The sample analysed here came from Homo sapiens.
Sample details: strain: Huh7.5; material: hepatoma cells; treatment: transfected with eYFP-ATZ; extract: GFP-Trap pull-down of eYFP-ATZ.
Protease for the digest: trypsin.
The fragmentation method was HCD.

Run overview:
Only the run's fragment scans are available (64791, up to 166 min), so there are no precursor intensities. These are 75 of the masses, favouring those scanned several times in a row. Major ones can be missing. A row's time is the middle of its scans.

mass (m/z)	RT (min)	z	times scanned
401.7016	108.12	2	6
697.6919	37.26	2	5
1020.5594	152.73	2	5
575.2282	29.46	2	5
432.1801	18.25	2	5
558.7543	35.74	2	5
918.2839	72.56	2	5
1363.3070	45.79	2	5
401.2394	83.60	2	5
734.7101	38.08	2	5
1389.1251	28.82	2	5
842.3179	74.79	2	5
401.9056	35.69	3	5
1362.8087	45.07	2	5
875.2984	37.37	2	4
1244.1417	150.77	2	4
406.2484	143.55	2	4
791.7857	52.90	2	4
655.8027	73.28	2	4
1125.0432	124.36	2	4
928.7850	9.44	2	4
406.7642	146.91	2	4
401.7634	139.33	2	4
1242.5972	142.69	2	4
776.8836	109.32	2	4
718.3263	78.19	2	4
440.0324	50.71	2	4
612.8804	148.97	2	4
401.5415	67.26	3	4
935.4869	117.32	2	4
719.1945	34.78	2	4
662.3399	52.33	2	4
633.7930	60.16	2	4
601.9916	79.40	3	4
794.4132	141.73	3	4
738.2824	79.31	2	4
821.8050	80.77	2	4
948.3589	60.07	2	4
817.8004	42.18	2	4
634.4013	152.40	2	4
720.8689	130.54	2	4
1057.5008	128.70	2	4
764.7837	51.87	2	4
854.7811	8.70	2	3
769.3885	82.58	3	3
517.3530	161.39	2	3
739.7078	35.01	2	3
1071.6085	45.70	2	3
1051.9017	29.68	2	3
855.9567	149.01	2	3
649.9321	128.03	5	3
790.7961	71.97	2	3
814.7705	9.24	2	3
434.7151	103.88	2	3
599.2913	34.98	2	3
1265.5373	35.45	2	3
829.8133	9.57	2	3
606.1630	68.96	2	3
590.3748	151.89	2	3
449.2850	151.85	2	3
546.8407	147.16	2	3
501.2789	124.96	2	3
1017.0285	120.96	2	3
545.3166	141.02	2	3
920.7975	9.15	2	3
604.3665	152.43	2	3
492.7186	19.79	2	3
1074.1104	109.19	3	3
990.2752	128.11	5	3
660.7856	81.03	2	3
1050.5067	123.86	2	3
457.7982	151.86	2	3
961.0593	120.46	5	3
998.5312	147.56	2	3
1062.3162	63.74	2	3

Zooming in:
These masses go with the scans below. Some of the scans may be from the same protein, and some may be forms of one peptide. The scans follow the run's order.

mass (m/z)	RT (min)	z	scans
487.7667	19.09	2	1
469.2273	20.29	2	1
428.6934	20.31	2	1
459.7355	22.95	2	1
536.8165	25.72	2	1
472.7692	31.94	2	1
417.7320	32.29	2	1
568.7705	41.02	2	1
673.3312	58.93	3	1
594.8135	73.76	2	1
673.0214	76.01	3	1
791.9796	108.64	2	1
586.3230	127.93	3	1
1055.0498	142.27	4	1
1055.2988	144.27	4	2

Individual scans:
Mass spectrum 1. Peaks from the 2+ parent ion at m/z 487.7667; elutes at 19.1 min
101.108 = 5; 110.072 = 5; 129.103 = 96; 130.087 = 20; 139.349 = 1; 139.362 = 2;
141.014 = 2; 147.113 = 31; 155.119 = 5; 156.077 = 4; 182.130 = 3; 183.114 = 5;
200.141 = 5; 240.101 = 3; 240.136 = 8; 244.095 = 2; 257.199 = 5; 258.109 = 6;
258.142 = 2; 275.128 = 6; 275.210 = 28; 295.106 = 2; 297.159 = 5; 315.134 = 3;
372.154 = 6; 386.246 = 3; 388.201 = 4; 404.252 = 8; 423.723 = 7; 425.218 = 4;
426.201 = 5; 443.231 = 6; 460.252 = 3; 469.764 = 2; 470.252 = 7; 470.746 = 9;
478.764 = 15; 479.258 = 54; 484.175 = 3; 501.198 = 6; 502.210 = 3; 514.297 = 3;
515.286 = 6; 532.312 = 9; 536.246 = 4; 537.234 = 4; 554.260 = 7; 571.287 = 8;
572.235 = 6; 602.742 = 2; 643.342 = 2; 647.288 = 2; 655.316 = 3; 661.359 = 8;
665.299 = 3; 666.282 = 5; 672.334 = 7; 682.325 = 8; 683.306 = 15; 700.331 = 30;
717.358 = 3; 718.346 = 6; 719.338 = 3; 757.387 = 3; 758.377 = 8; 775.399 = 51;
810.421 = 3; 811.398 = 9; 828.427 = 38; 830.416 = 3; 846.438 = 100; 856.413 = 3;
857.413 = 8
Peak identities: [(147.113, "y1"), (275.210, "y2"), (404.252, "y3"), (532.312, "y4"), (661.359, "y5"), (775.399, "y6"), (388.201, "y6^2"), (846.438, "y7"), (423.723, "y7^2"), (200.141, "b2"), (443.231, "b4"), (571.287, "b5"), (700.331, "b6"), (828.427, "b7"), (129.103, "y1-H2O"), (130.087, "y1-NH3"), (257.199, "y2-H2O"), (386.246, "y3-H2O"), (514.297, "y4-H2O"), (515.286, "y4-NH3"), (643.342, "y5-H2O"), (757.387, "y6-H2O"), (758.377, "y6-NH3"), (182.130, "b2-H2O"), (183.114, "b2-NH3"), (297.159, "b3-NH3"), (425.218, "b4-H2O"), (426.201, "b4-NH3"), (554.260, "b5-NH3"), (682.325, "b6-H2O"), (683.306, "b6-NH3"), (810.421, "b7-H2O"), (811.398, "b7-NH3"), (101.108, "a1"), (672.334, "a6"), (478.764, "prec-H2O^2"), (479.258, "prec-NH3^2"), (240.101, "internal EQ-H2O"), (244.095, "internal NE"), (258.109, "internal EQ"), (315.134, "internal ANE"), (372.154, "internal NEQ"), (501.198, "internal NEQE")]
Possible identities: {"KANEQEKK": "very high"}
From: Villin-1 (VIL1, P09327)

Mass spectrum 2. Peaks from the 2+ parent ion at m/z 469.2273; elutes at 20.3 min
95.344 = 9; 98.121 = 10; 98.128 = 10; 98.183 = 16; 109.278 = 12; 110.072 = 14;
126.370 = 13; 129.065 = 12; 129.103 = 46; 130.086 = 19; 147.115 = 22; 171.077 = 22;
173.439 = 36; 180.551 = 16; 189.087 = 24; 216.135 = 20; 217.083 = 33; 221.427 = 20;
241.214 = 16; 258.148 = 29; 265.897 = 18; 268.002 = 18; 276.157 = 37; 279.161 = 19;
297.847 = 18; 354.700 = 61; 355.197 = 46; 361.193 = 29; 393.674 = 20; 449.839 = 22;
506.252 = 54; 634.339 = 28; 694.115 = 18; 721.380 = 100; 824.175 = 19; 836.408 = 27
Peak identities: [(147.115, "y1"), (276.157, "y2"), (506.252, "y4"), (634.339, "y5"), (721.380, "y6"), (361.193, "y6^2"), (836.408, "y7"), (217.083, "b2"), (129.103, "y1-H2O"), (130.086, "y1-NH3"), (258.148, "y2-H2O"), (189.087, "a2"), (216.135, "internal SK")]
Possible identities: {"TDSKTEEK": "very high"}
From: RalBP1-associated Eps domain-containing protein 1 (REPS1, Q96D71)

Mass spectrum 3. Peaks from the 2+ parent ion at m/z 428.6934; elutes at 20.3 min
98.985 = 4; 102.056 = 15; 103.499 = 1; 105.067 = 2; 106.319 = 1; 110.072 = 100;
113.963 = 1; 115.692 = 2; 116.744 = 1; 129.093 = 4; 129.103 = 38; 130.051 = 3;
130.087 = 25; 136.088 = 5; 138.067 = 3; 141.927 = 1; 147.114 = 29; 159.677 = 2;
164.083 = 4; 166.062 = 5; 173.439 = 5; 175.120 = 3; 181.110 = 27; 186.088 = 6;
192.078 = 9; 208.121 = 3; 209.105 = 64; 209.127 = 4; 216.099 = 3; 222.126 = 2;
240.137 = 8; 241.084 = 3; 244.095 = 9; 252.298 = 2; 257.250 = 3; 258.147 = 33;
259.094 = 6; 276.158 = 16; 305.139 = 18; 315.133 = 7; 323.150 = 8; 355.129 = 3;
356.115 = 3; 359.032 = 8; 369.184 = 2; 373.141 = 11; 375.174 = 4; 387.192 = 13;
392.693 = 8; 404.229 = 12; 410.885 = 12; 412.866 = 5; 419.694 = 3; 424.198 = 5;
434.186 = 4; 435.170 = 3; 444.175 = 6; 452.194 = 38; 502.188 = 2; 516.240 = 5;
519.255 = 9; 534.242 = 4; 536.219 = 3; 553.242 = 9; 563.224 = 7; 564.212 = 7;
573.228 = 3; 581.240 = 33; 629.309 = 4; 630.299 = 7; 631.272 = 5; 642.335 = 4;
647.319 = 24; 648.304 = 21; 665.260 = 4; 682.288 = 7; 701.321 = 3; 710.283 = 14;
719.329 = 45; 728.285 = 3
Peak identities: [(147.114, "y1"), (276.158, "y2"), (534.242, "y4"), (719.329, "y6"), (209.105, "b2"), (323.150, "b3"), (452.194, "b4"), (581.240, "b5"), (710.283, "b6"), (129.103, "y1-H2O"), (130.087, "y1-NH3"), (258.147, "y2-H2O"), (387.192, "y3-H2O"), (516.240, "y4-H2O"), (701.321, "y6-H2O"), (305.139, "b3-H2O"), (434.186, "b4-H2O"), (435.170, "b4-NH3"), (563.224, "b5-H2O"), (564.212, "b5-NH3"), (181.110, "a2"), (424.198, "a4"), (553.242, "a5"), (682.288, "a6"), (419.694, "prec-H2O^2"), (186.088, "internal AN"), (216.099, "internal NE-CO"), (241.084, "internal EE-H2O"), (244.095, "internal NE"), (259.094, "internal EE"), (315.133, "internal ANE"), (355.129, "internal NEE-H2O"), (373.141, "internal NEE"), (444.175, "internal ANEE"), (102.056, "imm. E"), (110.072, "imm. H")]
Possible identities: {"HANEEEK": "very high"}
From: Villin-1 (VIL1, P09327)

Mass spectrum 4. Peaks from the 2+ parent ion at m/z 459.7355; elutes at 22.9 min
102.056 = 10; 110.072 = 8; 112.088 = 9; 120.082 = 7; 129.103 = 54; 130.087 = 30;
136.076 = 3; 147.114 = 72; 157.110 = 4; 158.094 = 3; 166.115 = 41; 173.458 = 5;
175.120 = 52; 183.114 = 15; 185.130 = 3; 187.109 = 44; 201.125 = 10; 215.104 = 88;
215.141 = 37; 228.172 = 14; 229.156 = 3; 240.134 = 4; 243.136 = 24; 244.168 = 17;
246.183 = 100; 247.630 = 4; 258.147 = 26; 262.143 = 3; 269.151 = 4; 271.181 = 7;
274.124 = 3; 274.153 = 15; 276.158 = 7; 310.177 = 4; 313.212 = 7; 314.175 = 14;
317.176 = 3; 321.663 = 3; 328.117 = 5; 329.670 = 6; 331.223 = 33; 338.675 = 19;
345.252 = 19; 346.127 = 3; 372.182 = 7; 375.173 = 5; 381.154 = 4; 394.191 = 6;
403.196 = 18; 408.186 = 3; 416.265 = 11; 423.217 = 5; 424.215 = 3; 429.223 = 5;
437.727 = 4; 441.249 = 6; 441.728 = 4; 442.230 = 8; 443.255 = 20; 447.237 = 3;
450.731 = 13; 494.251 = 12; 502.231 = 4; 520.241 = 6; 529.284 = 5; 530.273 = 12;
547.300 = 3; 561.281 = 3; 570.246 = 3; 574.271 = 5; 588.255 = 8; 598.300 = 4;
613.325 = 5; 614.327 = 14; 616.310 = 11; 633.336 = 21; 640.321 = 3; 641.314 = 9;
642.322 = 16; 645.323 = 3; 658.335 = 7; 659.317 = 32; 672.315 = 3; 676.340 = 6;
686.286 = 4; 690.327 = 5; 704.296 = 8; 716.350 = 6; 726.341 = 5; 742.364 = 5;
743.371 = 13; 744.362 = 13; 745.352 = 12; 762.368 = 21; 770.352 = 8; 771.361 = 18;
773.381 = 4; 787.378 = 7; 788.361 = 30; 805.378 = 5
Peak identities: [(175.120, "y1"), (331.223, "y2"), (547.300, "y4"), (274.153, "y4^2"), (676.340, "y5"), (338.675, "y5^2"), (403.196, "y6^2"), (243.136, "b2"), (372.182, "b3"), (588.255, "b5"), (744.362, "b6"), (157.110, "y1-H2O"), (158.094, "y1-NH3"), (313.212, "y2-H2O"), (429.223, "y3-NH3"), (529.284, "y4-H2O"), (530.273, "y4-NH3"), (658.335, "y5-H2O"), (659.317, "y5-NH3"), (329.670, "y5-H2O^2"), (787.378, "y6-H2O"), (788.361, "y6-NH3"), (394.191, "y6-H2O^2"), (570.246, "b5-H2O"), (726.341, "b6-H2O"), (215.141, "a2"), (450.731, "prec-H2O^2"), (328.117, "internal ETD-H2O"), (346.127, "internal ETD"), (502.231, "internal ETDR"), (102.056, "imm. E"), (112.088, "imm. R-NH3")]
Possible identities: {"LEETDRR": "high"}
From: Glutamine--tRNA ligase (QARS1, P47897)

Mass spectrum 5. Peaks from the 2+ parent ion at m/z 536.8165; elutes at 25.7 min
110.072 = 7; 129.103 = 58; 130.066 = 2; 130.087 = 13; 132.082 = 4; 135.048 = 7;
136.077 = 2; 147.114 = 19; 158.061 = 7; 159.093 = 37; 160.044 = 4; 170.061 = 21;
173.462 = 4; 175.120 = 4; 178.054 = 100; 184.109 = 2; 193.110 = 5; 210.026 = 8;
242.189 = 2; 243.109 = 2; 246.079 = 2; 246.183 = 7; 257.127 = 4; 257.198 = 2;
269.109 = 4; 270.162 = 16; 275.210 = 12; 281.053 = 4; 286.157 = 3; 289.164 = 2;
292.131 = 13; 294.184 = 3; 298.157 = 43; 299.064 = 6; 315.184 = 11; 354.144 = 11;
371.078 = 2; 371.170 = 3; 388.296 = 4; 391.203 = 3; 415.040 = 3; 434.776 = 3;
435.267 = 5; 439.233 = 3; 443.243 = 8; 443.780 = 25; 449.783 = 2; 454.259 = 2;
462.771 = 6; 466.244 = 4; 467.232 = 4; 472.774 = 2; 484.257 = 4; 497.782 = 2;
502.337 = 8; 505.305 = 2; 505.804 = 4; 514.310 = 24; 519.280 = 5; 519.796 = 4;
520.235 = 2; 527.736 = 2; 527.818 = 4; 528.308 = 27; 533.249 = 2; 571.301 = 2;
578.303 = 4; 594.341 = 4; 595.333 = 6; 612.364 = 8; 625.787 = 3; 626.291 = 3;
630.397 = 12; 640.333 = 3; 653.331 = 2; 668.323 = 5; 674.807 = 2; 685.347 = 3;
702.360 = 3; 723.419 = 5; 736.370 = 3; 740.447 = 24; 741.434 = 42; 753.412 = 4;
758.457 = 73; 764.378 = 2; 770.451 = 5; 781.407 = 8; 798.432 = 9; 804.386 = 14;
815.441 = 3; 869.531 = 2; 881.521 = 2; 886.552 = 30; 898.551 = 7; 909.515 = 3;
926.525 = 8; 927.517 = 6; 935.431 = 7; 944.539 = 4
Peak identities: [(147.114, "y1"), (275.210, "y2"), (388.296, "y3"), (502.337, "y4"), (630.397, "y5"), (758.457, "y6"), (886.552, "y7"), (443.780, "y7^2"), (315.184, "b2"), (443.243, "b3"), (571.301, "b4"), (286.157, "b4^2"), (685.347, "b5"), (798.432, "b6"), (926.525, "b7"), (129.103, "y1-H2O"), (130.087, "y1-NH3"), (257.198, "y2-H2O"), (741.434, "y6-NH3"), (869.531, "y7-NH3"), (435.267, "y7-NH3^2"), (298.157, "b2-NH3"), (668.323, "b5-NH3"), (781.407, "b6-NH3"), (391.203, "b6-NH3^2"), (527.818, "prec-H2O^2"), (528.308, "prec-NH3^2"), (242.189, "internal LK"), (243.109, "internal QN"), (257.127, "internal QQ"), (371.170, "internal QQN"), (484.257, "internal QQNL"), (159.093, "imm. W")]
Possible identities: {"WKQQNLKK": "very high"}
From: Villin-1 (VIL1, P09327)

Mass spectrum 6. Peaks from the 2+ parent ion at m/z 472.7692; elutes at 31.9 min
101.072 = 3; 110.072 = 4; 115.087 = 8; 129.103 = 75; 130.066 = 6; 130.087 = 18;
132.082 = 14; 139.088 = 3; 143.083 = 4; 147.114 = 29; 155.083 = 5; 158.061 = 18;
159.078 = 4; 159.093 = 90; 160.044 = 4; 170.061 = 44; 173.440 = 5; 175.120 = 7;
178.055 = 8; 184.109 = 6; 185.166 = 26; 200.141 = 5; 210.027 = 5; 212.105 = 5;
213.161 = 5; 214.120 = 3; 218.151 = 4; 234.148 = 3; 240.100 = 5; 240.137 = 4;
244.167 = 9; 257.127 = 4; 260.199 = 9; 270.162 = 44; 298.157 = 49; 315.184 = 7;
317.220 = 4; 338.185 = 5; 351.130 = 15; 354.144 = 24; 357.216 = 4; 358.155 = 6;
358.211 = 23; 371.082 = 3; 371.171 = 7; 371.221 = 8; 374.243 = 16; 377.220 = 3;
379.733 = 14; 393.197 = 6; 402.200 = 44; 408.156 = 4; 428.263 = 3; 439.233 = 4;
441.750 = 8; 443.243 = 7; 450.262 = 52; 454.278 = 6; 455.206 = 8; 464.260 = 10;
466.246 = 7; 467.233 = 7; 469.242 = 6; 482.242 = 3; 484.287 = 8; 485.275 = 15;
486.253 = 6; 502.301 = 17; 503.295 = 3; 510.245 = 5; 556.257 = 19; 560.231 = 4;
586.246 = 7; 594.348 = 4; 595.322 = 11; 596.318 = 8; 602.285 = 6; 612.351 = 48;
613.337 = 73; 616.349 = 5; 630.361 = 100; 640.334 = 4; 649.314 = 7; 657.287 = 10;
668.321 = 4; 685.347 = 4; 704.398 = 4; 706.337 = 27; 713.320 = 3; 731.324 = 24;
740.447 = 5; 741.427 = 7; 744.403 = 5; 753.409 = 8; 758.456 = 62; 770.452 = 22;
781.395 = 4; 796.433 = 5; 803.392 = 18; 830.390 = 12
Compared with scan 5, this peptide measures about 128.09 Da lighter. Recurring here: that scan's b2, b3, b5 and y1. Moved by the same mass: scan 5's y3 to 260.199 (y2 here), y4 to 374.243 (y3 here), y5 to 502.301 (y4 here), y6 to 630.361 (y5 here), y7 to 758.456 (y6 here).
Peak identities: [(147.114, "y1"), (260.199, "y2"), (374.243, "y3"), (502.301, "y4"), (630.361, "y5"), (758.456, "y6"), (379.733, "y6^2"), (315.184, "b2"), (443.243, "b3"), (685.347, "b5"), (129.103, "y1-H2O"), (130.087, "y1-NH3"), (357.216, "y3-NH3"), (485.275, "y4-NH3"), (613.337, "y5-NH3"), (741.427, "y6-NH3"), (371.221, "y6-NH3^2"), (298.157, "b2-NH3"), (668.321, "b5-NH3"), (464.260, "prec-NH3^2"), (371.171, "internal QQN"), (101.072, "imm. Q"), (159.093, "imm. W")]
Possible identities: {"WKQQNLK": "very high"}
From: Villin-1 (VIL1, P09327)
Likely co-fragmented peptide: IVEDEPNK (2+, m/z 472.24): b2 213.161, y3 358.211, y5 602.285, y6 731.324, y7 830.390

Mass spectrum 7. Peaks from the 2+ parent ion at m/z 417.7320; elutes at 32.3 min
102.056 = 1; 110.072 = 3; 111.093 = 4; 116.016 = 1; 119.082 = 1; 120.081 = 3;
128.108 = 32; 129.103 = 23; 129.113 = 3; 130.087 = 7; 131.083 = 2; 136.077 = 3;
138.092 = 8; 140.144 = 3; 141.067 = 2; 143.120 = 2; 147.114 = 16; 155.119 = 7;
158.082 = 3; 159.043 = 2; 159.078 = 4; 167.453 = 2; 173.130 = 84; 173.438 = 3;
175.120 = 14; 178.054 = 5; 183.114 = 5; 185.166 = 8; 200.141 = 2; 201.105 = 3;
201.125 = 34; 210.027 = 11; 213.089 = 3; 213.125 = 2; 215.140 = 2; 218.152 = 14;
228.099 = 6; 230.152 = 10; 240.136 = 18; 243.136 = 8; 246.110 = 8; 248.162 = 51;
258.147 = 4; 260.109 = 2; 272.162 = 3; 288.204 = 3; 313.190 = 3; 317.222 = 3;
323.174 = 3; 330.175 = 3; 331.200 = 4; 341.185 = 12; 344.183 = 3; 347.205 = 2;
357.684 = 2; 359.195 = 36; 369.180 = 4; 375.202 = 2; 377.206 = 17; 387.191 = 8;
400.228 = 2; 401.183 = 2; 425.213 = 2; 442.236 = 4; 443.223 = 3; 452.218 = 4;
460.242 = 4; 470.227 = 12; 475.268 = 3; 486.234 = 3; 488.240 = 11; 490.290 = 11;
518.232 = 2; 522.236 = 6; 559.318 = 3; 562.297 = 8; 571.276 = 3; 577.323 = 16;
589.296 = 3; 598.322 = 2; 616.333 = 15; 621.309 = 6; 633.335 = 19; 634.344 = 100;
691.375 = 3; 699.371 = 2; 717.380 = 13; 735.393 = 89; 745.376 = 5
Peak identities: [(147.114, "y1"), (248.162, "y2"), (377.206, "y3"), (490.290, "y4"), (577.323, "y5"), (634.344, "y6"), (735.393, "y7"), (201.125, "b2"), (258.147, "b3"), (129.103, "y1-H2O"), (130.087, "y1-NH3"), (359.195, "y3-H2O"), (616.333, "y6-H2O"), (717.380, "y7-H2O"), (183.114, "b2-H2O"), (240.136, "b3-H2O"), (173.130, "a2"), (230.152, "a3"), (131.083, "internal TG-CO"), (141.067, "internal TG-H2O"), (159.078, "internal TG"), (215.140, "internal LE-CO"), (228.099, "internal TGS-H2O"), (243.136, "internal LE"), (246.110, "internal TGS"), (344.183, "internal LET"), (387.191, "internal GSLE"), (102.056, "imm. E")]
Possible identities: {"VTGSLETK": "very high"}
From: Non-selective voltage-gated ion channel VDAC1 (VDAC1, P21796)

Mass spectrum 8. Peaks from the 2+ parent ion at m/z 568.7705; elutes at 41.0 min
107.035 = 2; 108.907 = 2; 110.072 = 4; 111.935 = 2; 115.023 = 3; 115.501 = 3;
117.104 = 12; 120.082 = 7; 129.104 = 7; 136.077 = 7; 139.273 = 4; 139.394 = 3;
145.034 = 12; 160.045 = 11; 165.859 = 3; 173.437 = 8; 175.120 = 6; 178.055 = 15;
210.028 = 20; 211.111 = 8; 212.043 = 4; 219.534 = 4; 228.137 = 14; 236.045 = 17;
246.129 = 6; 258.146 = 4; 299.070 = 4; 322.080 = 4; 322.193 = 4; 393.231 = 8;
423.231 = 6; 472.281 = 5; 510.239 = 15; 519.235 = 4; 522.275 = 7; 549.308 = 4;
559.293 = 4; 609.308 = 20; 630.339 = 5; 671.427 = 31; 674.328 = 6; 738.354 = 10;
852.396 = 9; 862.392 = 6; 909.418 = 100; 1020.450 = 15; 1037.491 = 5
Peak identities: [(175.120, "y1"), (322.193, "y2"), (393.231, "y3"), (522.275, "y4"), (609.308, "y5"), (738.354, "y6"), (852.396, "y7"), (909.418, "y8"), (228.137, "b2"), (1020.450, "y9-NH3"), (211.111, "b2-NH3"), (510.239, "b5-H2O"), (120.082, "imm. F")]
Possible identities: {"VQGNESEAFR": "very high"}
From: Villin-1 (VIL1, P09327)

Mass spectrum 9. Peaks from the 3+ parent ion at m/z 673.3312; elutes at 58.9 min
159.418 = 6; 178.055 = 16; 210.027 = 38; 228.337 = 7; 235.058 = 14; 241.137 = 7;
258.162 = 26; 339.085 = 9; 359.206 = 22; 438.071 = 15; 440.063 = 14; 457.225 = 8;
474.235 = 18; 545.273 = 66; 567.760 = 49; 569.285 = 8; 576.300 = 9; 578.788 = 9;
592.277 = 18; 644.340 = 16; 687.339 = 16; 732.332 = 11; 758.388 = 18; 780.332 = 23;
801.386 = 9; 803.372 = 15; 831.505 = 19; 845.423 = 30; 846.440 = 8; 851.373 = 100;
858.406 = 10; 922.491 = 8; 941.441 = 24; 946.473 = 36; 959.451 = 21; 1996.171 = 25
Peak identities: [(359.206, "y3"), (474.235, "y4"), (545.273, "y5"), (644.340, "y6"), (758.388, "y7"), (845.423, "y8"), (946.473, "y9"), (687.339, "b7"), (801.386, "b8"), (858.406, "b9"), (959.451, "b10"), (941.441, "b10-H2O"), (578.788, "b12-NH3^2")]
Possible identities: {"KGTEN(+0.98)GVNGTLTSNVADSPR": "high"}
From: Translocating chain-associated membrane protein 1 (TRAM1, Q15629)

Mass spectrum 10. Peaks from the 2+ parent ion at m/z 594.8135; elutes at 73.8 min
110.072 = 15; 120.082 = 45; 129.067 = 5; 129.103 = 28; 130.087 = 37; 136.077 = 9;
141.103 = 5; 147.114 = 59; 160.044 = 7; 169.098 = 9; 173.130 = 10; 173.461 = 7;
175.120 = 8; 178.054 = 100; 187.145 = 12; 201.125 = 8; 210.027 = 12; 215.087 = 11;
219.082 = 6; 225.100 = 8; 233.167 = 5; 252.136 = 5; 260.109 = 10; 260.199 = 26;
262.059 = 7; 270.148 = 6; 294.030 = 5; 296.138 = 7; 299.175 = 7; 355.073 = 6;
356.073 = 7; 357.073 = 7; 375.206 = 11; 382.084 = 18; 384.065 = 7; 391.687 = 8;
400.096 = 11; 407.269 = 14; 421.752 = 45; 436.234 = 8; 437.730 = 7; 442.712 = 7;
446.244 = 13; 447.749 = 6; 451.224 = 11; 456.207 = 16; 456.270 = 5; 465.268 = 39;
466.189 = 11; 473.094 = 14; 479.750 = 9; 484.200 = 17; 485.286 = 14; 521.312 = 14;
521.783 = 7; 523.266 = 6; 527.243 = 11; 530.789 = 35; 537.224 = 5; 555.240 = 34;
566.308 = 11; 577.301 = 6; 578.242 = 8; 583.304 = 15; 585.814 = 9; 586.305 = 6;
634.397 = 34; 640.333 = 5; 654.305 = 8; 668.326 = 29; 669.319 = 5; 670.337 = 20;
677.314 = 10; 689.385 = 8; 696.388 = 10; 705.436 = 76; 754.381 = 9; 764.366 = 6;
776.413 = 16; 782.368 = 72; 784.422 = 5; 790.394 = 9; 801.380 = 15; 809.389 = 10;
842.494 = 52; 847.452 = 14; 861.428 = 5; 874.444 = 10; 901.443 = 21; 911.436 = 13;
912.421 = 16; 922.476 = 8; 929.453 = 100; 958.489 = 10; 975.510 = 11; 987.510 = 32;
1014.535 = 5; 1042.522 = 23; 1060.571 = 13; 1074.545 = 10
Peak identities: [(147.114, "y1"), (260.199, "y2"), (407.269, "y3"), (521.312, "y4"), (634.397, "y5"), (705.436, "y6"), (842.494, "y7"), (421.752, "y7^2"), (465.268, "y8^2"), (1060.571, "y9"), (530.789, "y9^2"), (566.308, "y10^2"), (129.067, "b2"), (260.109, "b3"), (484.200, "b5"), (555.240, "b6"), (668.326, "b7"), (782.368, "b8"), (391.687, "b8^2"), (1042.522, "b10"), (129.103, "y1-H2O"), (130.087, "y1-NH3"), (521.783, "y9-H2O^2"), (466.189, "b5-H2O"), (537.224, "b6-H2O"), (911.436, "b9-H2O"), (456.207, "a5"), (527.243, "a6"), (640.333, "a7"), (1014.535, "a10"), (585.814, "prec-H2O^2"), (586.305, "prec-NH3^2"), (219.082, "internal MS"), (225.100, "internal SH"), (296.138, "internal SHA"), (299.175, "internal ALN"), (375.206, "internal LNF"), (436.234, "internal HALN"), (446.244, "internal ALNF"), (110.072, "imm. H"), (120.082, "imm. F")]
Possible identities: {"GAMSHALNFIK": "very high"}
From: Villin-1 (VIL1, P09327)

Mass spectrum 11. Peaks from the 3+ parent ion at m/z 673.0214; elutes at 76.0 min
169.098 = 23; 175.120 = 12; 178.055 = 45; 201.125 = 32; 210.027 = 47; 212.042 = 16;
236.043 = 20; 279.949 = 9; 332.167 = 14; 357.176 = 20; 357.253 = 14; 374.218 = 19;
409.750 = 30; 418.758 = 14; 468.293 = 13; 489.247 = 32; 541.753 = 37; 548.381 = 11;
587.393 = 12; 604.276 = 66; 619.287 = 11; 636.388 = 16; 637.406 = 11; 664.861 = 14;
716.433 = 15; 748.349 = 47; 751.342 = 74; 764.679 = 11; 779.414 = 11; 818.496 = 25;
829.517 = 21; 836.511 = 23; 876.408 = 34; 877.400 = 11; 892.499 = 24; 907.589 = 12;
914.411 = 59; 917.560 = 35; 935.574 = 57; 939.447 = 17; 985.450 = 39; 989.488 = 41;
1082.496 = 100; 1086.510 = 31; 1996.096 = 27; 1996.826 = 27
Peak identities: [(175.120, "y1"), (374.218, "y3"), (489.247, "y4"), (604.276, "y5"), (751.342, "y6"), (914.411, "y7"), (985.450, "y8"), (1082.496, "y9"), (541.753, "y9^2"), (636.388, "b6"), (836.511, "b8"), (418.758, "b8^2"), (935.574, "b9"), (468.293, "b9^2"), (818.496, "b8-H2O"), (409.750, "b8-H2O^2"), (917.560, "b9-H2O"), (169.098, "internal PA"), (201.125, "internal VT"), (332.167, "internal PAY")]
Possible identities: {"KVTHAVVTVPAYFN(+0.98)DAQR": "very high"}
From: Endoplasmic reticulum chaperone BiP (HSPA5, P11021)

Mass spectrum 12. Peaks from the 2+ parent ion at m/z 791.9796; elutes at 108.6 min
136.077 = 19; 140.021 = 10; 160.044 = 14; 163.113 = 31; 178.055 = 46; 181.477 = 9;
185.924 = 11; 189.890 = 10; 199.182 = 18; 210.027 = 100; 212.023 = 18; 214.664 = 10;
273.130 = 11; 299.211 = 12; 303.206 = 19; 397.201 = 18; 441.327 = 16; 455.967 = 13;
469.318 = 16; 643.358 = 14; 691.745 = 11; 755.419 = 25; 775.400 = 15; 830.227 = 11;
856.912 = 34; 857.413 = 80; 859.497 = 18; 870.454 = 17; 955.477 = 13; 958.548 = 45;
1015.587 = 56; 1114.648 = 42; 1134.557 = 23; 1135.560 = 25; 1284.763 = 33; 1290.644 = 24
Peak identities: [(303.206, "y3"), (859.497, "y8"), (1015.587, "y10"), (1114.648, "y11"), (1284.763, "y13"), (299.211, "b3"), (469.318, "b5")]
Possible identities: {"GKLGLVGVNLTLDGVK": "high"}
From: ATP-citrate synthase (ACLY, P53396)

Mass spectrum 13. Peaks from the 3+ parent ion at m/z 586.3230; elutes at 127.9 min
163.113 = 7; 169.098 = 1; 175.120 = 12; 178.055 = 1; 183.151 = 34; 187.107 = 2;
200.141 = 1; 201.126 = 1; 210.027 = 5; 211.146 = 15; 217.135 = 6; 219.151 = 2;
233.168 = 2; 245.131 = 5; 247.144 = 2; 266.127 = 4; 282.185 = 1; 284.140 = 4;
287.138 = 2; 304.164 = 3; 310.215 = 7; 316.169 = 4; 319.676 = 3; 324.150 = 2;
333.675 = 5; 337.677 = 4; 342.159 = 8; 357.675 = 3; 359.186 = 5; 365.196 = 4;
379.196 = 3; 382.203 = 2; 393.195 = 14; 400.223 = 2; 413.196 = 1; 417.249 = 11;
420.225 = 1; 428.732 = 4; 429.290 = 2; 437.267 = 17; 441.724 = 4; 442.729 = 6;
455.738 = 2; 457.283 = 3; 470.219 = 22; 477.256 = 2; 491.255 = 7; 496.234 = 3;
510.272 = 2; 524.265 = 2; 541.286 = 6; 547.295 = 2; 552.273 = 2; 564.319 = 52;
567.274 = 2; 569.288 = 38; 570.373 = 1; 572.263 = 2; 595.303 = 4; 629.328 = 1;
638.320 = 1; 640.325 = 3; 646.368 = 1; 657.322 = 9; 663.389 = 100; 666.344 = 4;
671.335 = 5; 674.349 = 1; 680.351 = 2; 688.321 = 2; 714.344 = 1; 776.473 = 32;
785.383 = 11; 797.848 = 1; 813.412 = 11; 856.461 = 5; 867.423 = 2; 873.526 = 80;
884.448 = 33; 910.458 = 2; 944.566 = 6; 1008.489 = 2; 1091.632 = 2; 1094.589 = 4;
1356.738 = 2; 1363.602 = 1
Peak identities: [(175.120, "y1"), (304.164, "y2"), (417.249, "y3"), (564.319, "y4"), (663.389, "y5"), (776.473, "y6"), (873.526, "y7"), (437.267, "y7^2"), (944.566, "y8"), (1091.632, "y9"), (342.159, "b3"), (470.219, "b4"), (569.288, "b5"), (666.344, "b6"), (333.675, "b6^2"), (813.412, "b7"), (884.448, "b8"), (442.729, "b8^2"), (491.255, "b9^2"), (1094.589, "b10"), (287.138, "y2-NH3"), (400.223, "y3-NH3"), (547.295, "y4-NH3"), (646.368, "y5-NH3"), (324.150, "b3-H2O"), (867.423, "b8-NH3"), (169.098, "internal AP"), (183.151, "internal PI-CO"), (211.146, "internal PI"), (217.135, "internal PF-CO"), (219.151, "internal VF-CO"), (245.131, "internal PF"), (247.144, "internal VF"), (266.127, "internal HQ"), (282.185, "internal API"), (310.215, "internal PIV"), (316.169, "internal PFA"), (365.196, "internal HQV"), (413.196, "internal FHQ"), (457.283, "internal PIVF"), (570.373, "internal PIVFI")]
Possible identities: {"GFHQVPFAPIVFIER": "very high"}
From: Glutamine--tRNA ligase (QARS1, P47897)

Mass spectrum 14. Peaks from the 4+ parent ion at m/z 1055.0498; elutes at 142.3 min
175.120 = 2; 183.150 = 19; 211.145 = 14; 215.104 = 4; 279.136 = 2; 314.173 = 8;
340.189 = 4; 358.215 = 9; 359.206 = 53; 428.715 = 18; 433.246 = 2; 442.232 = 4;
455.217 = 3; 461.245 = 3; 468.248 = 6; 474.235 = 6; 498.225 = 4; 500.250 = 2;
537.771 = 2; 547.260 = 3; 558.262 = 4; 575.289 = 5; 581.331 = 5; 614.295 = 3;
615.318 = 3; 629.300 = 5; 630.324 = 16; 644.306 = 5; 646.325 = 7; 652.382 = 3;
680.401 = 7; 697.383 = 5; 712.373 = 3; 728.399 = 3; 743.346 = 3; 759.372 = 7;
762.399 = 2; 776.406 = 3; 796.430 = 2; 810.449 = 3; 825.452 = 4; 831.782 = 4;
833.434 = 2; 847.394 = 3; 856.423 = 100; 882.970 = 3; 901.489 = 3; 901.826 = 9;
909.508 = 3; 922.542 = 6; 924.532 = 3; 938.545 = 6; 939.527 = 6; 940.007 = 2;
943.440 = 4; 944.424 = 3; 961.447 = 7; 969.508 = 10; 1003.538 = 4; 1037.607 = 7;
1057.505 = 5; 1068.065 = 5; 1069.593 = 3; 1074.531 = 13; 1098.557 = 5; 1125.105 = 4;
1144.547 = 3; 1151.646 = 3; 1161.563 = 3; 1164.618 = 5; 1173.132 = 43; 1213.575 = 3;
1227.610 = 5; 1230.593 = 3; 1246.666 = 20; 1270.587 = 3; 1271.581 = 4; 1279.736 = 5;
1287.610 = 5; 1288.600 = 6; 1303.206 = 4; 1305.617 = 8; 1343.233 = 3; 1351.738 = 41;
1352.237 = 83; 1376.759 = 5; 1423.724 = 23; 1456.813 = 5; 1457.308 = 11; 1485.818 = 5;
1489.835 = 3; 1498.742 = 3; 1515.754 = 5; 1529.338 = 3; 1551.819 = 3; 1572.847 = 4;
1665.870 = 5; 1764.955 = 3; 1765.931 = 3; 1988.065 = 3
Peak identities: [(175.120, "y1"), (359.206, "y3"), (474.235, "y4"), (630.324, "y6"), (759.372, "y7"), (856.423, "y8"), (428.715, "y8^2"), (969.508, "y9"), (1098.557, "y10"), (1227.610, "y11"), (614.295, "y11^2"), (1423.724, "y13"), (1551.819, "y14"), (776.406, "y14^2"), (1665.870, "y15"), (833.434, "y15^2"), (1764.955, "y16"), (882.970, "y16^2"), (1003.538, "y18^2"), (1068.065, "y19^2"), (712.373, "y19^3"), (1173.132, "y21^2"), (1246.666, "y22^2"), (1303.206, "y23^2"), (1351.738, "y24^2"), (901.489, "y24^3"), (1456.813, "y26^2"), (215.104, "b2"), (314.173, "b3"), (461.245, "b4"), (575.289, "b5"), (646.325, "b6"), (847.394, "b8"), (961.447, "b9"), (1074.531, "b10"), (1161.563, "b11"), (1305.617, "b13"), (1515.754, "b15"), (1988.065, "y18-H2O"), (1164.618, "y21-NH3^2"), (1343.233, "y24-NH3^2"), (558.262, "b5-NH3"), (629.300, "b6-NH3"), (743.346, "b7-NH3"), (943.440, "b9-H2O"), (944.424, "b9-NH3"), (1057.505, "b10-NH3"), (1144.547, "b11-NH3"), (1230.593, "b12-H2O"), (1287.610, "b13-H2O"), (1288.600, "b13-NH3"), (1498.742, "b15-NH3"), (433.246, "a4"), (183.150, "internal PL-CO"), (211.145, "internal PL"), (340.189, "internal PLE"), (358.215, "internal PIF"), (455.217, "internal PVEE"), (468.248, "internal PLEQ"), (498.225, "internal PEGVD"), (581.331, "internal PLEQL"), (680.401, "internal PLEQLV"), (901.826, "y24^3 13C"), (1352.237, "y24^2 13C"), (1457.308, "y26^2 13C")]
Possible identities: {"VDVFNANSNLSSGPLPIFPLEQLVNKPVEELPEGVDPSR": "very high"}
From: Villin-1 (VIL1, P09327)

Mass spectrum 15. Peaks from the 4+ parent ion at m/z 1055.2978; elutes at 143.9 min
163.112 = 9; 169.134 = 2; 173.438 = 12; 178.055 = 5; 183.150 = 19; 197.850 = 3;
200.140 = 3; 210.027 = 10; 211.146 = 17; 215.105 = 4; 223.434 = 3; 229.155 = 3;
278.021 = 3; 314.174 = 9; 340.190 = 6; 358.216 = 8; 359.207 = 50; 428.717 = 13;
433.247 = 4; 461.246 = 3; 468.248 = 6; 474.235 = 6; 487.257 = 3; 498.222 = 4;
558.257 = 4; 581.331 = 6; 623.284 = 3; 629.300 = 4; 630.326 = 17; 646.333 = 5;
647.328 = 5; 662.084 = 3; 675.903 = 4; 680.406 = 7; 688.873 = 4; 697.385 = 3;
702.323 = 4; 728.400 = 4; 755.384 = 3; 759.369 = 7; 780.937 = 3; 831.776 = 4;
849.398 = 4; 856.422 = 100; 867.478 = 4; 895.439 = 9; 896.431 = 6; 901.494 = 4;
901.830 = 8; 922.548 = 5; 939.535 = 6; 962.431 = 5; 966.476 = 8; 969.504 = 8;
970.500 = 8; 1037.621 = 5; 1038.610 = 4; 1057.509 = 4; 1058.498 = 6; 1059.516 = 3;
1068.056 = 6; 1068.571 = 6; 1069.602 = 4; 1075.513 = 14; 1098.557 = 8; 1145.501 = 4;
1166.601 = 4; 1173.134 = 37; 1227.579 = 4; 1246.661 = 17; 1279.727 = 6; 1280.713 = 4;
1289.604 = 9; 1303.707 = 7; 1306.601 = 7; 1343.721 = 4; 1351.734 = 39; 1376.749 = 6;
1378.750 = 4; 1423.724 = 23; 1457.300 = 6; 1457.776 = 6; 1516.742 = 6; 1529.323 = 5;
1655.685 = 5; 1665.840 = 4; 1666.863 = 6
Peak identities: [(359.207, "y3"), (474.235, "y4"), (630.326, "y6"), (759.369, "y7"), (856.422, "y8"), (428.717, "y8^2"), (969.504, "y9"), (1098.557, "y10"), (1423.724, "y13"), (1068.056, "y19^2"), (1173.134, "y21^2"), (1246.661, "y22^2"), (1351.734, "y24^2"), (901.494, "y24^3"), (215.105, "b2"), (314.174, "b3"), (461.246, "b4"), (962.431, "b9"), (1075.513, "b10"), (1306.601, "b13"), (1516.742, "b15"), (558.257, "b5-NH3"), (629.300, "b6-NH3"), (1057.509, "b10-H2O"), (1058.498, "b10-NH3"), (433.247, "a4"), (183.150, "internal PL-CO"), (211.146, "internal PL"), (340.190, "internal PLE"), (358.216, "internal PIF"), (468.248, "internal PLEQ"), (487.257, "internal FPLE"), (498.222, "internal PEGVD"), (581.331, "internal PLEQL"), (680.406, "internal PLEQLV"), (901.830, "y24^3 13C"), (970.500, "y9 13C")]
Possible identities: {"VDVFNANSN(+0.98)LSSGPLPIFPLEQLVNKPVEELPEGVDPSR": "low", "VDVFNAN(+0.98)SNLSSGPLPIFPLEQLVNKPVEELPEGVDPSR": "low", "VDVFN(+0.98)ANSNLSSGPLPIFPLEQLVNKPVEELPEGVDPSR": "very low"}
From: Villin-1 (VIL1, P09327)

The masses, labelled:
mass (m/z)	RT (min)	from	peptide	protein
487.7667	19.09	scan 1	KANEQEKK	VIL1
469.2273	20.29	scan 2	TDSKTEEK	REPS1
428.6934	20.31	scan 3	HANEEEK	VIL1
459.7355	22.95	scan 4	LEETDRR	QARS1
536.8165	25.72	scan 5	WKQQNLKK	VIL1
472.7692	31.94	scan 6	WKQQNLK	VIL1
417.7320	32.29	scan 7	VTGSLETK	VDAC1
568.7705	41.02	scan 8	VQGNESEAFR	VIL1
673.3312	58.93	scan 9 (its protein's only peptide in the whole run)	KGTEN(+0.98)GVNGTLTSNVADSPR	TRAM1 (rests on one peptide)
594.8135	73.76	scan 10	GAMSHALNFIK	VIL1
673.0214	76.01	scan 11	KVTHAVVTVPAYFN(+0.98)DAQR	HSPA5
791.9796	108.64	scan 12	GKLGLVGVNLTLDGVK	ACLY
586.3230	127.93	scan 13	GFHQVPFAPIVFIER	QARS1
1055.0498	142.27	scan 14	VDVFNANSNLSSGPLPIFPLEQLVNKPVEELPEGVDPSR	VIL1
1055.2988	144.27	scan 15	VDVFNANSN(+0.98)LSSGPLPIFPLEQLVNKPVEELPEGVDPSR (site uncertain)	VIL1

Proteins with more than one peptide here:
- Scans 1, 3, 5, 6, 8, 10, 14 and 15: 7 peptides of Villin-1 (VIL1, P09327). These scans cover residues 99-108, 302-320, 665-671, 750-788 and 815-822 of its 827 residues.
- Scans 4 and 13: 2 peptides of Glutamine--tRNA ligase (QARS1, P47897). These scans cover residues 196-202 and 602-616 of its 775 residues.